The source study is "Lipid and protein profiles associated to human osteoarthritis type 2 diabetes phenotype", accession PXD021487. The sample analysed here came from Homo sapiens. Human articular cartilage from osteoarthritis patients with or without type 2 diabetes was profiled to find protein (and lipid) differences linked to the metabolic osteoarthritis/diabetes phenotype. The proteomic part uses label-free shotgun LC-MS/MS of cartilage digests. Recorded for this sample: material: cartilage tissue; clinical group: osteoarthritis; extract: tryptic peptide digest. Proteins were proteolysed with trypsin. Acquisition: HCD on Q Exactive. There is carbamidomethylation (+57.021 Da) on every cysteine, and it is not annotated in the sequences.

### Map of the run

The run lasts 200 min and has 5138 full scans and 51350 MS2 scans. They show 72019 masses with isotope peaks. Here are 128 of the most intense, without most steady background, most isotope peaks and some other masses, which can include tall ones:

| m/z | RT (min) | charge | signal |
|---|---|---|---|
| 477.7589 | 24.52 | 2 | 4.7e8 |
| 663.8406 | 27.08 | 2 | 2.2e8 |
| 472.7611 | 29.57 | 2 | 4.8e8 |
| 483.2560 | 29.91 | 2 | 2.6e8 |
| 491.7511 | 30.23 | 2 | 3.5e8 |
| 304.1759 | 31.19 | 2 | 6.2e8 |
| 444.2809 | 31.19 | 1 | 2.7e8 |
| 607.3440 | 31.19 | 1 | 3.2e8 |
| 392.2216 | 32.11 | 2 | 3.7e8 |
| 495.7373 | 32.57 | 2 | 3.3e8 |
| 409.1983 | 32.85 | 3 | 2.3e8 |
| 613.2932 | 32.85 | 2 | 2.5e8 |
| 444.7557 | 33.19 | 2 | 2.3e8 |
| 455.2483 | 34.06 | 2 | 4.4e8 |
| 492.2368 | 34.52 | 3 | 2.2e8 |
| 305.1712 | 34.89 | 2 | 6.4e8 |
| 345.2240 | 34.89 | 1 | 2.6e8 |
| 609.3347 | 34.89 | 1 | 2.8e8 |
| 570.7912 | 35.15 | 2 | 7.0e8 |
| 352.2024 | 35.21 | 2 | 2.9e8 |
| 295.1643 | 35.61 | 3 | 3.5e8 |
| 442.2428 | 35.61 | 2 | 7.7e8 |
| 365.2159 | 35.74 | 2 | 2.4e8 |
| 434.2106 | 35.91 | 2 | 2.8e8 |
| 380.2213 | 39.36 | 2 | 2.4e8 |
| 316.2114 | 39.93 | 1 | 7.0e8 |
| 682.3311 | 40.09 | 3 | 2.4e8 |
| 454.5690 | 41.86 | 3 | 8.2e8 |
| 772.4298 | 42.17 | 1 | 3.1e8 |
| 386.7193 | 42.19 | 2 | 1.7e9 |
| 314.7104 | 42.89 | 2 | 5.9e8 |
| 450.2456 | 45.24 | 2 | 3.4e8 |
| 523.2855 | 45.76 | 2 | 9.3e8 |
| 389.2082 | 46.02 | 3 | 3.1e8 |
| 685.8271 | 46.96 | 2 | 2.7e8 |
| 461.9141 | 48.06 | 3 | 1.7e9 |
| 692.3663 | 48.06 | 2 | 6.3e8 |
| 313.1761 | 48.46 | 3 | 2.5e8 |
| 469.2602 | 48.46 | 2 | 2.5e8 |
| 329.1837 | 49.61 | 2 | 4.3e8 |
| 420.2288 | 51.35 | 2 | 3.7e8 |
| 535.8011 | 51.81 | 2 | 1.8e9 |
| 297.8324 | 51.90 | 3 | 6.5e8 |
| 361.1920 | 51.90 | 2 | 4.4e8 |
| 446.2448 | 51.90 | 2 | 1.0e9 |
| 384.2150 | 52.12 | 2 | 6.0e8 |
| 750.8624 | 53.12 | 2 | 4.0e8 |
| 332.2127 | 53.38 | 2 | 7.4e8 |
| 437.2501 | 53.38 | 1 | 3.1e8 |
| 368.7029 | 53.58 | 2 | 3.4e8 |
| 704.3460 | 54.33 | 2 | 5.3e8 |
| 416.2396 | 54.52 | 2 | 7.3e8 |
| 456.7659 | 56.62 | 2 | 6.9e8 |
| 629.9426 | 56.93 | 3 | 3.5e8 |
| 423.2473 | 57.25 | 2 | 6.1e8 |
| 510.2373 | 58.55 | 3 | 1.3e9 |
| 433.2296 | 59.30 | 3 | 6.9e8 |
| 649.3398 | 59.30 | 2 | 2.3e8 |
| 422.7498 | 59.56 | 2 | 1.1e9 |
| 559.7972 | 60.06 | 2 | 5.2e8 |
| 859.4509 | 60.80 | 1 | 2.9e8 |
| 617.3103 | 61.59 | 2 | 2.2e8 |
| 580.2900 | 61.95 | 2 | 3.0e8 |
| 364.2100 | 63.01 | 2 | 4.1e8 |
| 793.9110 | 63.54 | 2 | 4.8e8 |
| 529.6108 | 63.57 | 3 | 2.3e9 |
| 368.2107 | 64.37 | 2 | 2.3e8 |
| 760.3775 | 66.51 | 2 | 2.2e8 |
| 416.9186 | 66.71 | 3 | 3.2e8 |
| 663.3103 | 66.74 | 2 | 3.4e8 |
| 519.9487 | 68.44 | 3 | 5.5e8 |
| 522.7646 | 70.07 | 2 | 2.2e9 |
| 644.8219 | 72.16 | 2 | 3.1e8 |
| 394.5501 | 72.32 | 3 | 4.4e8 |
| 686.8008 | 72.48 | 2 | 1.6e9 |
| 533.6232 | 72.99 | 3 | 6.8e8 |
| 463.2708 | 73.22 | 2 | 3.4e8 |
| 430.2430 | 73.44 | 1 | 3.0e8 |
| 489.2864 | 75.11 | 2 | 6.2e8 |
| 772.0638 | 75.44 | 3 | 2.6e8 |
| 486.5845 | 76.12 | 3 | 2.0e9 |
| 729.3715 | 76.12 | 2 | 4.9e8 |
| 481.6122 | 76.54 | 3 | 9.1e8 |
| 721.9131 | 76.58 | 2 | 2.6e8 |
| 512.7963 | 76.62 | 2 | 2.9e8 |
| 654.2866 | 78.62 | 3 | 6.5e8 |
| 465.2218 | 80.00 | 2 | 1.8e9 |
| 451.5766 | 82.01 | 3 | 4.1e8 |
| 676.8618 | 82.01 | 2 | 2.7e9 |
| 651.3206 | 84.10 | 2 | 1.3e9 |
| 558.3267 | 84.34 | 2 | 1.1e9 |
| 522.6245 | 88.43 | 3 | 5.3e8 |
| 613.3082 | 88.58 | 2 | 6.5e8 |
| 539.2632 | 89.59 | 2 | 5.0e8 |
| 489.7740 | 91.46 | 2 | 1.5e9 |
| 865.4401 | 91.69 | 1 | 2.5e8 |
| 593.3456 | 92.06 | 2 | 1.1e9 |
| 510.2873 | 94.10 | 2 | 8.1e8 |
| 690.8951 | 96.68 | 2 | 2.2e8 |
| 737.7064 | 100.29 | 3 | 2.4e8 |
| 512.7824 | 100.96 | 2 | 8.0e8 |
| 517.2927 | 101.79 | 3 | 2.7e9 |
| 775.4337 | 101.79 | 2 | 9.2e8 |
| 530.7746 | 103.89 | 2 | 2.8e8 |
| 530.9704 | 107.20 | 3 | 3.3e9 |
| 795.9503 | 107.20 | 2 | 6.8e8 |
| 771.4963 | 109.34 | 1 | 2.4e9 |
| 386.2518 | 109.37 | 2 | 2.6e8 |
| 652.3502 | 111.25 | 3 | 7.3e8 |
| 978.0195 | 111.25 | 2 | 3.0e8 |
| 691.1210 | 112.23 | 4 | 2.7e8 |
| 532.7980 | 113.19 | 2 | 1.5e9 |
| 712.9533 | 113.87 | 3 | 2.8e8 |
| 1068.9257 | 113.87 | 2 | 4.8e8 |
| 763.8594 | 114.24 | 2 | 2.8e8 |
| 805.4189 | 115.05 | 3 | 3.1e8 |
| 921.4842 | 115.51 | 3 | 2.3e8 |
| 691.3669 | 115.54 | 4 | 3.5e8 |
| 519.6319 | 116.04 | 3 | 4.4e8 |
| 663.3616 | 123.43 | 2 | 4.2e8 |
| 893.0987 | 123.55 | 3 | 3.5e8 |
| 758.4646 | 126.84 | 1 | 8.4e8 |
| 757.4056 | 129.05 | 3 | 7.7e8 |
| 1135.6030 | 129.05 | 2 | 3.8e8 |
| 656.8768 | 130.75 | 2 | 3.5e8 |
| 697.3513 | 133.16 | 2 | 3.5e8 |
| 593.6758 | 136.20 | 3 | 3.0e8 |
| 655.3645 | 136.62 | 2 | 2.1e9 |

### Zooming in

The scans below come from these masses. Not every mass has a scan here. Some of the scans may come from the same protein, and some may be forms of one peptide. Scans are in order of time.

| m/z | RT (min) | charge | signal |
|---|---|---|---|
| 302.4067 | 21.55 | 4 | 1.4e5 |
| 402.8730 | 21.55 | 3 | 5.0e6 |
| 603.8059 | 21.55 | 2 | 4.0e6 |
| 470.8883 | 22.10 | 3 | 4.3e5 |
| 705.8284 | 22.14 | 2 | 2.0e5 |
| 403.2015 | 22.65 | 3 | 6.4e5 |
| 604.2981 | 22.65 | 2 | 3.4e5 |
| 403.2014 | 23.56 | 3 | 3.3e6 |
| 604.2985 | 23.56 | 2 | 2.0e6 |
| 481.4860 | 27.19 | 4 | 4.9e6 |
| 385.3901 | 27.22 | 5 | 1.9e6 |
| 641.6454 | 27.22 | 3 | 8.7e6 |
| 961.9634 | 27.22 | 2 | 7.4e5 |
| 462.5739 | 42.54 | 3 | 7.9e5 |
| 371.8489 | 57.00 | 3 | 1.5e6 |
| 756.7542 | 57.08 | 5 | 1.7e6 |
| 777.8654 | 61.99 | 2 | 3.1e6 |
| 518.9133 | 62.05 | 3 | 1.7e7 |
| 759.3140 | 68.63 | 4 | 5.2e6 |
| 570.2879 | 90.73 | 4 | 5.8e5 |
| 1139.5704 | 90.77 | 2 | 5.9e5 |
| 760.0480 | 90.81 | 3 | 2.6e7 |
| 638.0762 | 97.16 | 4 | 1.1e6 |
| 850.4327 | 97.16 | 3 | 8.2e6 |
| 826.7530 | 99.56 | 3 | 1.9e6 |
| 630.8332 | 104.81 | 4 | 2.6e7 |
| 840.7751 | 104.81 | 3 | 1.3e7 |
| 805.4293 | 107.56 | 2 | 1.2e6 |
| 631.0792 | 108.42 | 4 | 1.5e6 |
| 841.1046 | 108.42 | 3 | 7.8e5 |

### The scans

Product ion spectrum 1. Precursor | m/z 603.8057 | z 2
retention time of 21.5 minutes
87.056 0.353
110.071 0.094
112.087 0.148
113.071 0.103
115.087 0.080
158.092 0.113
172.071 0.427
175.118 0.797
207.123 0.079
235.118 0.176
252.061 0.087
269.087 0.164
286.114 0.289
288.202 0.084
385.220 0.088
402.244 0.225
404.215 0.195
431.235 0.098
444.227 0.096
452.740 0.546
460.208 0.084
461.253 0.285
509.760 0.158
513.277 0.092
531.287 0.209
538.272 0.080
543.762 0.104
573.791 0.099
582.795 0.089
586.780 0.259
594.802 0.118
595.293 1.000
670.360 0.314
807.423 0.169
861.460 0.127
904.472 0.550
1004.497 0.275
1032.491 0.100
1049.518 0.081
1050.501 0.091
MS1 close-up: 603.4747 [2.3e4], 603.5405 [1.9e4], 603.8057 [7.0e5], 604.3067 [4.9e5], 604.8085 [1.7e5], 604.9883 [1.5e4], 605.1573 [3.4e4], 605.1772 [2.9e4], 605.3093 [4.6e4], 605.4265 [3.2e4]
Best hit: NGNPHRENLR
How sure: near certain
Other candidates: -
Source protein: Angiogenin (ANG, P03950)
Matched peaks: 175.118 y1; 288.202 y2; 402.244 y3; 531.287 y4; 461.253 y7++; 172.071 b2; 286.114 b3; 460.208 b8++; 1032.491 b9; 158.092 y1-NH3; 385.220 y3-NH3; 513.277 y4-H2O; 670.360 y5-NH3; 807.423 y6-NH3; 404.215 y6-NH3++; 904.472 y7-NH3; 452.740 y7-NH3++; 509.760 y8-NH3++; 538.272 y9-NH3++; 269.087 b3-NH3; 87.056 a1; 1004.497 a9; 594.802 parent-H2O++; 595.293 parent-NH3++; 207.123 int. PH-CO; 235.118 int. PH; 110.071 immonium H; 112.087 immonium R-NH3

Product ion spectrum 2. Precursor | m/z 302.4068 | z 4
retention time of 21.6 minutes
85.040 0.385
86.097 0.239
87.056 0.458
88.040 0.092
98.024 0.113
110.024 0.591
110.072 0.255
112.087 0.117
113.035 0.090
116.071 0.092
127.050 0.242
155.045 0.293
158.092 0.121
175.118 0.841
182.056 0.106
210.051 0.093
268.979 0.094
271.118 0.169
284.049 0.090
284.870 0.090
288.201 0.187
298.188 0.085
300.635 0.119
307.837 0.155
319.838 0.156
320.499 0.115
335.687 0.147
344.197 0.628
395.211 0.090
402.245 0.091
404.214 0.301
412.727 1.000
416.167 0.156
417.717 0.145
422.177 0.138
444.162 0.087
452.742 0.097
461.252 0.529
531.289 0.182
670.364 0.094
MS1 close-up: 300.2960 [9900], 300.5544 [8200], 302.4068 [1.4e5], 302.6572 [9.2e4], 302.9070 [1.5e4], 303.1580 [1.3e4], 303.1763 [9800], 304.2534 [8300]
Same neutral mass as scan 1, at another charge and at about the same time. Recurring here: that scan's y1, y2, y3, y4 and y7++.
Best hit: NGNPHRENLR
How sure: near certain
Other candidates: -
Source protein: Angiogenin (ANG, P03950)
Matched peaks: 175.118 y1; 288.201 y2; 402.245 y3; 531.289 y4; 344.197 y5++; 412.727 y6++; 461.252 y7++; 307.837 y7+++; 158.092 y1-NH3; 670.364 y5-NH3; 335.687 y5-NH3++; 404.214 y6-NH3++; 452.742 y7-NH3++; 155.045 b2-NH3; 87.056 a1; 86.097 immonium L/I; 110.072 immonium H; 112.087 immonium R-NH3

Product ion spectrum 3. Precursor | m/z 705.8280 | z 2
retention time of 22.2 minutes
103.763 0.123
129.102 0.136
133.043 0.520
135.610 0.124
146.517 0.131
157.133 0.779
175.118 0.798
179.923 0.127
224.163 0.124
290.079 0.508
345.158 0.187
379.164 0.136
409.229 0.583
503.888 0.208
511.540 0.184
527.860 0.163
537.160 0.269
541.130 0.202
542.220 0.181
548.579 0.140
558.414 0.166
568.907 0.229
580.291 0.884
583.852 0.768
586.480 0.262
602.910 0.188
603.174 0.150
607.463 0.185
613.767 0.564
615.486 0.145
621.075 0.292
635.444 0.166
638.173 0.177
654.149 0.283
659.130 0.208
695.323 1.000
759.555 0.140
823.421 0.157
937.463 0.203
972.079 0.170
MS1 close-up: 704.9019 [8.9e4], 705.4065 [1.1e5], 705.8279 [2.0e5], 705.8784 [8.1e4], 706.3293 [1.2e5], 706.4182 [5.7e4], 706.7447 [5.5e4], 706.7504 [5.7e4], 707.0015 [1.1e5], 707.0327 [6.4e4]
Best hit: AICENKN[+0.9840]GNPHR
How sure: near certain
Other candidates: -
Source protein: Angiogenin (ANG, P03950)
Matched peaks: 175.118 y1; 409.229 y3; 580.291 y5; 695.323 y6; 823.421 y7; 937.463 y8; 613.767 y10++; 345.158 b3; 157.133 a2; 290.079 int. CE; 133.043 immonium C(cam)

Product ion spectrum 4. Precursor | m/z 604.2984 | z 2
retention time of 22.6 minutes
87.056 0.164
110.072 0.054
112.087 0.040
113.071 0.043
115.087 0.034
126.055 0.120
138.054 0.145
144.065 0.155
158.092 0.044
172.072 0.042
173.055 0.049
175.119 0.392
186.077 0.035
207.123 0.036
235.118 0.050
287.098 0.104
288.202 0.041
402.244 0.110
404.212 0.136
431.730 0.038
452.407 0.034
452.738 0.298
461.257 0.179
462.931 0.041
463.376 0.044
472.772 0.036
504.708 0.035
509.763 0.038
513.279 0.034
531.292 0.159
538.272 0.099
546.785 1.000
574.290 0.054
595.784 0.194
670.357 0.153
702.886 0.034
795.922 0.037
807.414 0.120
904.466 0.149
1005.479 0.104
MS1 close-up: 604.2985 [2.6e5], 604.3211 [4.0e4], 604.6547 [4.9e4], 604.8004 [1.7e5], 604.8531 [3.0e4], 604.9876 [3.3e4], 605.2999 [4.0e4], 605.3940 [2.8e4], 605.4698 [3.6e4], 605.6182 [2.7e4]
Against scan 2, the neutral mass is about 0.98 Da heavier. The peaks in common include that scan's y1, y2, y3, y4 and y7++.
Best hit: N[+0.9840]GNPHRENLR
How sure: near certain
Other candidates: -
Source protein: Angiogenin (ANG, P03950)
Matched peaks: 175.119 y1; 288.202 y2; 402.244 y3; 531.292 y4; 461.257 y7++; 546.785 y9++; 173.055 b2; 287.098 b3; 158.092 y1-NH3; 513.279 y4-H2O; 670.357 y5-NH3; 807.414 y6-NH3; 404.212 y6-NH3++; 904.466 y7-NH3; 452.738 y7-NH3++; 509.763 y8-NH3++; 538.272 y9-NH3++; 595.784 parent-NH3++; 172.072 int. GN; 207.123 int. PH-CO; 235.118 int. PH; 87.056 immonium N; 110.072 immonium H; 112.087 immonium R-NH3

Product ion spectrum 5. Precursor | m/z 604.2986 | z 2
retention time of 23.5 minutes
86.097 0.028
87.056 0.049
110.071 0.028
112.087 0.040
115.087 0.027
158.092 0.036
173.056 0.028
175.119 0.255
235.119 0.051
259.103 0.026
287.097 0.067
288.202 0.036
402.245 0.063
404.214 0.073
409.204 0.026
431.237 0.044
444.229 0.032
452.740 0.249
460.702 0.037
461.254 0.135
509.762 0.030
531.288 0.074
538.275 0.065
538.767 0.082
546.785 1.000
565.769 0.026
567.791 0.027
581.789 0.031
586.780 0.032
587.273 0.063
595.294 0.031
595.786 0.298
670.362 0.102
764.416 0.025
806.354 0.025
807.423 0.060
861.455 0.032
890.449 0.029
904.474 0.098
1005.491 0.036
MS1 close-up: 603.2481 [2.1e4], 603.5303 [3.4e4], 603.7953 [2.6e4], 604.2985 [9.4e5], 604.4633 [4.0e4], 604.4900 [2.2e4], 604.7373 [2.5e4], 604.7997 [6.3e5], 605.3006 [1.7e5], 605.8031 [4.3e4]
The same precursor as scan 4. Shared peaks include that scan's b2, b3, y1, y2, y3, y4, y7++ and y9++.
Best hit: N[+0.9840]GNPHRENLR
How sure: near certain
Other candidates: -
Source protein: Angiogenin (ANG, P03950)
Matched peaks: 175.119 y1; 288.202 y2; 402.245 y3; 531.288 y4; 461.254 y7++; 546.785 y9++; 173.056 b2; 287.097 b3; 806.354 b7; 460.702 b8++; 158.092 y1-NH3; 670.362 y5-NH3; 807.423 y6-NH3; 404.214 y6-NH3++; 904.474 y7-NH3; 452.740 y7-NH3++; 509.762 y8-NH3++; 538.275 y9-NH3++; 259.103 a3; 595.294 parent-H2O++; 595.786 parent-NH3++; 235.119 int. PH; 86.097 immonium L/I; 87.056 immonium N; 110.071 immonium H; 112.087 immonium R-NH3

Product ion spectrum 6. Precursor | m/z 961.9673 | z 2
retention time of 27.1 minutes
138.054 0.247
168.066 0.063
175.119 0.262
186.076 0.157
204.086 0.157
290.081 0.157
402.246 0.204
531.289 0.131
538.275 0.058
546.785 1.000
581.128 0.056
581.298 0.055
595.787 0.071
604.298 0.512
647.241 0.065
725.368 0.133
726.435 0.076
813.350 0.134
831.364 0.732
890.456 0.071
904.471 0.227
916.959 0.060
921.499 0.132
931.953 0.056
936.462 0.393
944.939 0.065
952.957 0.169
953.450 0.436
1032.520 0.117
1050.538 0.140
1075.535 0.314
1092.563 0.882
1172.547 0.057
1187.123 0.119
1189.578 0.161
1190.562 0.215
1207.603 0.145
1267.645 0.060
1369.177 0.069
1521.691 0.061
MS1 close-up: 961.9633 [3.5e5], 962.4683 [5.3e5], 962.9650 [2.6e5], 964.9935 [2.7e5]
Against scan 3, this peptide measures about 512.28 Da heavier. The peaks in common include scan 3's y1. Moved by the same mass: that scan's y3 to 921.499 (y7 here), y5 to 1092.563 (y9 here), y6 to 1207.603 (y10 here).
Best hit: AICENKN[+0.9840]GNPHRENLR
How sure: very likely
Other candidates: -
Source protein: Angiogenin (ANG, P03950)
Matched peaks: 175.119 y1; 402.246 y3; 531.289 y4; 921.499 y7; 1092.563 y9; 546.785 y9++; 1207.603 y10; 604.298 y10++; 725.368 y12++; 831.364 b7; 1521.691 b13; 904.471 y7-NH3; 1075.535 y9-NH3; 538.275 y9-NH3++; 1189.578 y10-H2O; 1190.562 y10-NH3; 595.787 y10-NH3++; 813.350 b7-H2O; 952.957 parent-H2O++; 953.450 parent-NH3++; 290.081 int. CE

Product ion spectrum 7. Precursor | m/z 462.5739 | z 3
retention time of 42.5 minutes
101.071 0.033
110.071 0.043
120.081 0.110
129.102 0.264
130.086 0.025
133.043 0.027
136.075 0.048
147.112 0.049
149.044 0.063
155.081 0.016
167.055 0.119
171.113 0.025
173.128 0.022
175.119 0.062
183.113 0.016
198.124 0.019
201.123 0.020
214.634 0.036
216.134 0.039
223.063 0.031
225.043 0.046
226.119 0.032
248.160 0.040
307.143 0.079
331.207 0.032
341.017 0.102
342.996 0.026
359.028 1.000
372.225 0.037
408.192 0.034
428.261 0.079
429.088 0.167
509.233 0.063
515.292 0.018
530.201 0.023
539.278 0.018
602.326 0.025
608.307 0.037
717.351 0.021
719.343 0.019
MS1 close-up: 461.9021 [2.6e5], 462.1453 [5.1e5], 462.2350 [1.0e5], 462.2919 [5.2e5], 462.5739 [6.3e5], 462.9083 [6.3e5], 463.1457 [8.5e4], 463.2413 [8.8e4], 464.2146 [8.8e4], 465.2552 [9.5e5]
Best hit: ISKSSFQVTTCK
How sure: near certain
Other candidates: -
Source protein: Angiogenin (ANG, P03950)
Matched peaks: 147.112 y1; 307.143 y2; 408.192 y3; 509.233 y4; 608.307 y5; 201.123 b2; 129.102 y1-H2O; 130.086 y1-NH3; 719.343 y6-NH3; 183.113 b2-H2O; 173.128 a2; 101.071 immonium Q; 120.081 immonium F; 133.043 immonium C(cam)

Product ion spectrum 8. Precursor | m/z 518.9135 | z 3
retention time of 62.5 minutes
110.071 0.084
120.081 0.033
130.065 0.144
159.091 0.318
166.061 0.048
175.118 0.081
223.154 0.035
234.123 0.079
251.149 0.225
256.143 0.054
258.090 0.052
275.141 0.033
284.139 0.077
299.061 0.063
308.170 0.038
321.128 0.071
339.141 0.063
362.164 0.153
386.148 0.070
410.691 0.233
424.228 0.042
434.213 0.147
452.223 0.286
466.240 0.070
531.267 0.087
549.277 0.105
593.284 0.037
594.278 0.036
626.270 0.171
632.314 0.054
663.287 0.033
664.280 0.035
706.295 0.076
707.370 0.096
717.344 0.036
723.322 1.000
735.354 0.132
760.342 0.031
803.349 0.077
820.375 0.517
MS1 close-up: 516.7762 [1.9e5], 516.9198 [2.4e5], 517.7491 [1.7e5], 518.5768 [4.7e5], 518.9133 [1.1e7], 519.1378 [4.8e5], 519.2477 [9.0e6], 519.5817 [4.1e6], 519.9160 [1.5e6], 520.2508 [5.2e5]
Best hit: LHGGSPWPPCQYR
How sure: near certain
Other candidates: -
Source protein: Angiogenin (ANG, P03950)
Matched peaks: 175.118 y1; 466.240 y3; 626.270 y4; 723.322 y5; 362.164 y5++; 820.375 y6; 410.691 y6++; 251.149 b2; 308.170 b3; 452.223 b5; 549.277 b6; 275.141 b6++; 735.354 b7; 706.295 y5-NH3; 803.349 y6-NH3; 434.213 b5-H2O; 531.267 b6-H2O; 717.344 b7-H2O; 223.154 a2; 424.228 a5; 256.143 int. PW-CO; 258.090 int. PC; 284.139 int. PW; 339.141 int. HGGS; 386.148 int. PCQ; 110.071 immonium H; 159.091 immonium W

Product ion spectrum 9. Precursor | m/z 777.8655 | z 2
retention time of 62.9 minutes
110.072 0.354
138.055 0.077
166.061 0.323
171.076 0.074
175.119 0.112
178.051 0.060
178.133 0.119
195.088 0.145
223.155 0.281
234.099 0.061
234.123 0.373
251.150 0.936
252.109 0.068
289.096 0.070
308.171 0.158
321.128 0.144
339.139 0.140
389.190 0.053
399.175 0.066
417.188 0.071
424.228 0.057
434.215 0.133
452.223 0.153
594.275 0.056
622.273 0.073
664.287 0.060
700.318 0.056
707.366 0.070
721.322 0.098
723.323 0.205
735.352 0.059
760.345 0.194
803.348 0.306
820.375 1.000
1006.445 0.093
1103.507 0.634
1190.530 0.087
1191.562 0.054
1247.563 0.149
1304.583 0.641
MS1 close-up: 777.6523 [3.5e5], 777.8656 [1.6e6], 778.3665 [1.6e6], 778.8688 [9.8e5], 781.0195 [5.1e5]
The same neutral mass as scan 8, in a different charge state and at about the same time. Shared peaks include scan 8's b2, b3, b5, b7, y1, y5 and y6.
Best hit: LHGGSPWPPCQYR
How sure: near certain
Other candidates: -
Source protein: Angiogenin (ANG, P03950)
Matched peaks: 175.119 y1; 723.323 y5; 820.375 y6; 1006.445 y7; 1103.507 y8; 1190.530 y9; 1247.563 y10; 1304.583 y11; 721.322 y12++; 251.150 b2; 308.171 b3; 452.223 b5; 735.352 b7; 803.348 y6-NH3; 434.215 b5-H2O; 223.155 a2; 424.228 a5; 195.088 int. HG; 252.109 int. HGG; 289.096 int. CQ; 339.139 int. HGGS; 110.072 immonium H

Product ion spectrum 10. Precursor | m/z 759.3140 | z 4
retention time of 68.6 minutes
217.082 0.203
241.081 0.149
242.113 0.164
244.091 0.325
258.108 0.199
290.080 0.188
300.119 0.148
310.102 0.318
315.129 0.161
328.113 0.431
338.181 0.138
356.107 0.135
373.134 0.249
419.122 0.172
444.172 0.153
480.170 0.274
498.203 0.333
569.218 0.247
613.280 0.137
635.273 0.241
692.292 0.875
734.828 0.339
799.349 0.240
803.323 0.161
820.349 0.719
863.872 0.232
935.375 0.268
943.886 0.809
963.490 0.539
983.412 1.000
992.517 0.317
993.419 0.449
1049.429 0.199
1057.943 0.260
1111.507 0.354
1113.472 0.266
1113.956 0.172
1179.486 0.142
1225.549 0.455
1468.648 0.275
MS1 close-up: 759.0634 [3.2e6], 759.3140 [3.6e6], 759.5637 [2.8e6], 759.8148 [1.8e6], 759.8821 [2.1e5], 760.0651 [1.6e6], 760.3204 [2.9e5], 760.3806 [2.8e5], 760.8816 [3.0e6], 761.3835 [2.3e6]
Best hit: ESESTAADQEVCEEGWNKYQGHCYR isolated at M+1
How sure: near certain
Other candidates: -
Source protein: a variant or close relative of Aggrecan core protein (ACAN, P16112)
Matched peaks: 338.181 y2; 635.273 y4; 692.292 y5; 820.349 y6; 983.412 y7; 1111.507 y8; 1225.549 y9; 613.280 y9++; 1468.648 y11; 734.828 y11++; 799.349 y12++; 863.872 y13++; 943.886 y14++; 993.419 y15++; 1057.943 y16++; 1179.486 y18++; 217.082 b2; 803.323 y6-NH3; 935.375 y14-NH3++; 1049.429 y16-NH3++; 328.113 b3-H2O; 244.091 int. DQ; 258.108 int. QE; 290.080 int. CE; 315.129 int. ADQ; 373.134 int. DQE; 419.122 int. CEE; 444.172 int. ADQE

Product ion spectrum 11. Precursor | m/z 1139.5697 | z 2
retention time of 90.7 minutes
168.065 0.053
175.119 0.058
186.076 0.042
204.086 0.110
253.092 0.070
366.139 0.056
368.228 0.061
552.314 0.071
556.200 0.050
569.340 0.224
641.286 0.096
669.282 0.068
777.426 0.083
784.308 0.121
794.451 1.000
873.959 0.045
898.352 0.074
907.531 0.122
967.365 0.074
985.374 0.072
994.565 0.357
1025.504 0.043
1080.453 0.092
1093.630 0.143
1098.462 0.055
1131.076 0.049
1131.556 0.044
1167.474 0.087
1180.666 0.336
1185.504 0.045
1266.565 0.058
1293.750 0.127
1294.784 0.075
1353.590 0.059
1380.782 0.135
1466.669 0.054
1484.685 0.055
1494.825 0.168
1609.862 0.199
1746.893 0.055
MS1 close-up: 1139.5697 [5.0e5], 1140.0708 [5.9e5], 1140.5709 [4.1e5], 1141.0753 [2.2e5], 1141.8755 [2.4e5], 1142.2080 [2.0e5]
Best hit: VETSDHDNSLSVSIPQPSPLR
How sure: near certain
Other candidates: -
Source protein: Aggrecan core protein (ACAN, P16112)
Matched peaks: 175.119 y1; 569.340 y5; 794.451 y7; 907.531 y8; 994.565 y9; 1093.630 y10; 1180.666 y11; 1293.750 y12; 1380.782 y13; 1494.825 y14; 1609.862 y15; 873.959 y16++; 1025.504 y19++; 669.282 b6; 784.308 b7; 898.352 b8; 1098.462 b10; 1185.504 b11; 1484.685 b14; 368.228 y3-NH3; 552.314 y5-NH3; 777.426 y7-NH3; 967.365 b9-H2O; 1080.453 b10-H2O; 1266.565 b12-H2O; 1353.590 b13-H2O; 1466.669 b14-H2O; 641.286 a6; 253.092 int. DH

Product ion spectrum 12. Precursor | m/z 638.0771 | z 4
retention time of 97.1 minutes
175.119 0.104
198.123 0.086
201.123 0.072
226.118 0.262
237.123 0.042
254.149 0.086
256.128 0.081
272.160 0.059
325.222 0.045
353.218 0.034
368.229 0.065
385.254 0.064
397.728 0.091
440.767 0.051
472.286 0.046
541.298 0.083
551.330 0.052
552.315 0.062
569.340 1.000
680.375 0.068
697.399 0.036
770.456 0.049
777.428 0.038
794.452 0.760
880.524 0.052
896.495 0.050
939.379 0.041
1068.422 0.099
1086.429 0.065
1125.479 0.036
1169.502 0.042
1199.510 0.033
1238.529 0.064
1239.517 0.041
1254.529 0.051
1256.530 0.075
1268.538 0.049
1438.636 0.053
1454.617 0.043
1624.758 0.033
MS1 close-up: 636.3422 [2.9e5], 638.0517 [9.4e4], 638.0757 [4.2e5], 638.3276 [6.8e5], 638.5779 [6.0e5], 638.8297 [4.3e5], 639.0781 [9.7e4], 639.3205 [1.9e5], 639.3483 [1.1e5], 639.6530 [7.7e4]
Compared with scan 11, the neutral mass is about 271.15 Da heavier. Shared peaks include scan 11's y1, y5 and y7. Shifted by that mass: scan 11's b8 to 1169.502 (b11 here).
Best hit: AVTVETSDHDNSLSVSIPQPSPLR
How sure: very likely
Other candidates: -
Source protein: Aggrecan core protein (ACAN, P16112)
Matched peaks: 175.119 y1; 385.254 y3; 472.286 y4; 569.340 y5; 697.399 y6; 794.452 y7; 397.728 y7++; 272.160 b3; 1169.502 b11; 1256.530 b12; 368.229 y3-NH3; 551.330 y5-H2O; 552.315 y5-NH3; 680.375 y6-NH3; 777.428 y7-NH3; 254.149 b3-H2O; 353.218 b4-H2O; 1238.529 b12-H2O; 1239.517 b12-NH3; 1438.636 b14-H2O; 198.123 int. PQ-CO; 201.123 int. VT; 226.118 int. PQ

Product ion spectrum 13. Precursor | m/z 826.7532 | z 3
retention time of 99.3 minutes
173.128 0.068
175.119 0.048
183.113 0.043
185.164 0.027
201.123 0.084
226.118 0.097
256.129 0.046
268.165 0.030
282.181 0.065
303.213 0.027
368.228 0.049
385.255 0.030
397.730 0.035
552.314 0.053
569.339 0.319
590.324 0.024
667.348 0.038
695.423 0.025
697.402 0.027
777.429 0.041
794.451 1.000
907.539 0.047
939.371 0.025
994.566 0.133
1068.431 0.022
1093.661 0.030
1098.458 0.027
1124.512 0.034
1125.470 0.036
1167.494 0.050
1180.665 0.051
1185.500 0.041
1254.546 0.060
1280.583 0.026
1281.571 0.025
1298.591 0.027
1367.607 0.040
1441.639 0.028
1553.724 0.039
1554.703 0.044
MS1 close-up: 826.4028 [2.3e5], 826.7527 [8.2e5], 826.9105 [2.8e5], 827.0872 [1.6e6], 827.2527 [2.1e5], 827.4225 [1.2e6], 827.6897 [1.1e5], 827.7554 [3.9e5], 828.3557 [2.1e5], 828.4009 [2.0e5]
Against scan 12, this peptide measures about 71.04 Da lighter. Shared peaks include that scan's y1, y3, y5, y6, y7 and y7++. Shifted by that mass: scan 12's b3 to 201.123 (b2 here), b11 to 1098.458 (b10 here), b12 to 1185.500 (b11 here).
Best hit: VTVETSDHDNSLSVSIPQPSPLR
How sure: near certain
Other candidates: -
Source protein: Aggrecan core protein (ACAN, P16112)
Matched peaks: 175.119 y1; 385.255 y3; 569.339 y5; 697.402 y6; 794.451 y7; 397.730 y7++; 907.539 y8; 994.566 y9; 1180.665 y11; 201.123 b2; 1098.458 b10; 1185.500 b11; 1298.591 b12; 368.228 y3-NH3; 552.314 y5-NH3; 777.429 y7-NH3; 183.113 b2-H2O; 282.181 b3-H2O; 1167.494 b11-H2O; 1280.583 b12-H2O; 1367.607 b13-H2O; 1554.703 b15-NH3; 173.128 a2; 226.118 int. PQ

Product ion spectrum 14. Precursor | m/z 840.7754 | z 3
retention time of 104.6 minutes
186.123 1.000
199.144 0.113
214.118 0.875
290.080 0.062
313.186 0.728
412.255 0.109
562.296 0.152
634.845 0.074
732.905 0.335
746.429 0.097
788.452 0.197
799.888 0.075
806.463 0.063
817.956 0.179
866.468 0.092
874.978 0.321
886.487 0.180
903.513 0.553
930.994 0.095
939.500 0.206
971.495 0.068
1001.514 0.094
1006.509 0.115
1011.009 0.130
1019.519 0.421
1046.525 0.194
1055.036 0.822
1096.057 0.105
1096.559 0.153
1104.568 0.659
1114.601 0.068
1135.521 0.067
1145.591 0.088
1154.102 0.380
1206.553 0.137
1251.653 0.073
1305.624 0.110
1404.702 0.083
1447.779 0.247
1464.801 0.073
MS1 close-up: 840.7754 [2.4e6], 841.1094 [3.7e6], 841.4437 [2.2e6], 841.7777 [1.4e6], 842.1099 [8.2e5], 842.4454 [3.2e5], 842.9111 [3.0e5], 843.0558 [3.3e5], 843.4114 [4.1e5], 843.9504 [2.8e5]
Best hit: NVVVACENGLPVHLDQSIFRRP
How sure: very likely
Other candidates: -
Source protein: Angiogenin (ANG, P03950)
Matched peaks: 903.513 y7; 634.845 y10++; 1464.801 y12; 732.905 y12++; 817.956 y14++; 874.978 y15++; 939.500 y16++; 1019.519 y17++; 1055.036 y18++; 1104.568 y19++; 1154.102 y20++; 214.118 b2; 313.186 b3; 412.255 b4; 886.487 y7-NH3; 1001.514 y8-NH3; 1114.601 y9-NH3; 1251.653 y10-NH3; 1447.779 y12-NH3; 866.468 y15-NH3++; 930.994 y16-NH3++; 1011.009 y17-NH3++; 1046.525 y18-NH3++; 1096.057 y19-NH3++; 1145.591 y20-NH3++; 186.123 a2; 199.144 int. VV; 290.080 int. CE; 562.296 int. PVHLD; 1096.559 y19-NH3++ isotope

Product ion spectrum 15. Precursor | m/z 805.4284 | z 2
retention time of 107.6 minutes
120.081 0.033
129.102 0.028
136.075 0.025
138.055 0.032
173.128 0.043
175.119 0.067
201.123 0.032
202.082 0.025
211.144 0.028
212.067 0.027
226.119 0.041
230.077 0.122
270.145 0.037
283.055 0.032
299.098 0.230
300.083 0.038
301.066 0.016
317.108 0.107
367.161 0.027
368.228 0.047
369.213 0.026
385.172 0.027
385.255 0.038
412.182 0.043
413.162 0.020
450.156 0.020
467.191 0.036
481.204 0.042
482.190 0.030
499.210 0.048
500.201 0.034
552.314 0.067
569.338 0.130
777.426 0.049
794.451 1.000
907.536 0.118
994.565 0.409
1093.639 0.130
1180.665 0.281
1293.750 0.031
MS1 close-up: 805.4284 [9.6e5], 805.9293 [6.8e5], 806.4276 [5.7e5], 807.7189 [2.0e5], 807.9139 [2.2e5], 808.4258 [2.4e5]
Compared with scan 11, the neutral mass is about 668.28 Da lighter. Recurring here: that scan's y1, y5, y7, y8, y9, y10, y11 and y12. Shifted by that mass: that scan's b8 to 230.077 (b2 here).
Best hit: DNSLSVSIPQPSPLR
How sure: near certain
Other candidates: -
Source protein: Aggrecan core protein (ACAN, P16112)
Matched peaks: 175.119 y1; 385.255 y3; 569.338 y5; 794.451 y7; 907.536 y8; 994.565 y9; 1093.639 y10; 1180.665 y11; 1293.750 y12; 230.077 b2; 317.108 b3; 368.228 y3-NH3; 552.314 y5-NH3; 777.426 y7-NH3; 212.067 b2-H2O; 299.098 b3-H2O; 300.083 b3-NH3; 412.182 b4-H2O; 413.162 b4-NH3; 499.210 b5-H2O; 500.201 b5-NH3; 202.082 a2; 173.128 int. SL-CO; 201.123 int. SL; 211.144 int. IP; 226.119 int. PQ

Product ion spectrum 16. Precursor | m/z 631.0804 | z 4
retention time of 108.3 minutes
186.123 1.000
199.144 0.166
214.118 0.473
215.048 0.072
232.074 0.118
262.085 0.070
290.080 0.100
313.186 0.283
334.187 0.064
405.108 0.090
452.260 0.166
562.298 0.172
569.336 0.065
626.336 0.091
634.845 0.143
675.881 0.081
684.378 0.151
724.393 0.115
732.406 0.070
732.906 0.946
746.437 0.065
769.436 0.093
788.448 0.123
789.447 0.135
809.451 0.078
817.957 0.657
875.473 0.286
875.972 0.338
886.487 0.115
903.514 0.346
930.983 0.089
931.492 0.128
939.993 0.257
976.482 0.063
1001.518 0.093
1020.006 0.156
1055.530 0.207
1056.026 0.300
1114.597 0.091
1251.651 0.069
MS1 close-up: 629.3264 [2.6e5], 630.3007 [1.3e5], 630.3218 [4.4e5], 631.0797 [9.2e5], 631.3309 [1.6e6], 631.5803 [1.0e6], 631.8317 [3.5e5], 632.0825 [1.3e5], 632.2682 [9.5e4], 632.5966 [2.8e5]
Compared with scan 14, the neutral mass is about 0.99 Da heavier. Recurring here: scan 14's b2, b3, y7, y10++, y12++ and y14++. Shifted by that mass, divided by the ion's charge: that scan's y15++ to 875.473, y16++ to 939.993, y17++ to 1020.006, y18++ to 1055.530.
Best hit: NVVVACEN[+0.9840]GLPVHLDQSIFRRP
How sure: near certain
Other candidates: -
Source protein: Angiogenin (ANG, P03950)
Matched peaks: 903.514 y7; 452.260 y7++; 634.845 y10++; 684.378 y11++; 732.906 y12++; 789.447 y13++; 817.957 y14++; 875.473 y15++; 939.993 y16++; 1020.006 y17++; 1055.530 y18++; 214.118 b2; 313.186 b3; 886.487 y7-NH3; 1001.518 y8-NH3; 1114.597 y9-NH3; 1251.651 y10-NH3; 626.336 y10-NH3++; 724.393 y12-NH3++; 809.451 y14-NH3++; 930.983 y16-H2O++; 186.123 a2; 199.144 int. VV; 232.074 int. AC; 262.085 int. CE-CO; 290.080 int. CE; 334.187 int. PVH; 405.108 int. CEN[+0.9840]; 562.298 int. PVHLD; 875.972 y15++ isotope; 931.492 y16-H2O++ isotope; 1056.026 y18++ isotope

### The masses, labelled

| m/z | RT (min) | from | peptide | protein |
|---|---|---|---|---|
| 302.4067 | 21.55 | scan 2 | NGNPHRENLR | ANG |
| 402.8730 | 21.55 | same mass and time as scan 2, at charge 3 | NGNPHRENLR | ANG |
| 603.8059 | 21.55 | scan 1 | NGNPHRENLR | ANG |
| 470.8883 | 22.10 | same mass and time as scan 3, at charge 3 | AICENKN[+0.9840]GNPHR | ANG |
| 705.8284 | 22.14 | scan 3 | AICENKN[+0.9840]GNPHR | ANG |
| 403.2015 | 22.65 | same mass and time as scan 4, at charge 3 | N[+0.9840]GNPHRENLR | ANG |
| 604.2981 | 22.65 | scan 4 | N[+0.9840]GNPHRENLR | ANG |
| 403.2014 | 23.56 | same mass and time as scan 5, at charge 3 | N[+0.9840]GNPHRENLR | ANG |
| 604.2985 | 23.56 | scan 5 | N[+0.9840]GNPHRENLR | ANG |
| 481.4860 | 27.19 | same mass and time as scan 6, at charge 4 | AICENKN[+0.9840]GNPHRENLR | ANG |
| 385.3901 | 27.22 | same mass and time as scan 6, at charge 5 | AICENKN[+0.9840]GNPHRENLR | ANG |
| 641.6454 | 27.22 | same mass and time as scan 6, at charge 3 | AICENKN[+0.9840]GNPHRENLR | ANG |
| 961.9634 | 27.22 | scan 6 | AICENKN[+0.9840]GNPHRENLR | ANG |
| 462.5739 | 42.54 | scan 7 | ISKSSFQVTTCK | ANG |
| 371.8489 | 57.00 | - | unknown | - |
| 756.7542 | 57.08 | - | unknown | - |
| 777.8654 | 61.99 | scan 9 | LHGGSPWPPCQYR | ANG |
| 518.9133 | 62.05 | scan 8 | LHGGSPWPPCQYR | ANG |
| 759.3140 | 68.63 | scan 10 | ESESTAADQEVCEEGWNKYQGHCYR isolated at M+1 | a variant or close relative of ACAN |
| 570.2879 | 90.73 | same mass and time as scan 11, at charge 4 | VETSDHDNSLSVSIPQPSPLR | ACAN |
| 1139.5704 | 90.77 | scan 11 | VETSDHDNSLSVSIPQPSPLR | ACAN |
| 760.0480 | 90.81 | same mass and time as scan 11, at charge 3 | VETSDHDNSLSVSIPQPSPLR | ACAN |
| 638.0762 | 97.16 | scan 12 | AVTVETSDHDNSLSVSIPQPSPLR | ACAN |
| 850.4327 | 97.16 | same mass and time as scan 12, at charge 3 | AVTVETSDHDNSLSVSIPQPSPLR | ACAN |
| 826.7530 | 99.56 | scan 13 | VTVETSDHDNSLSVSIPQPSPLR | ACAN |
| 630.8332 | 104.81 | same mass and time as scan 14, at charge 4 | NVVVACENGLPVHLDQSIFRRP | ANG |
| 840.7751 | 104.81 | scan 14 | NVVVACENGLPVHLDQSIFRRP | ANG |
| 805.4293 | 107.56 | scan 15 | DNSLSVSIPQPSPLR | ACAN |
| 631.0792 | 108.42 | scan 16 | NVVVACEN[+0.9840]GLPVHLDQSIFRRP | ANG |
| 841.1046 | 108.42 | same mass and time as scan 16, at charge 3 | NVVVACEN[+0.9840]GLPVHLDQSIFRRP | ANG |

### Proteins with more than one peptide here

- Scans 1, 2, 3, 4, 5, 6, 7, 8, 9, 14 and 16: 6 peptides of Angiogenin (ANG, P03950). These scans cover residues 79-119 and 126-147 of its 147 residues.
- Scans 10, 11, 12, 13 and 15: 5 peptides of Aggrecan core protein (ACAN, P16112) or of its close relatives.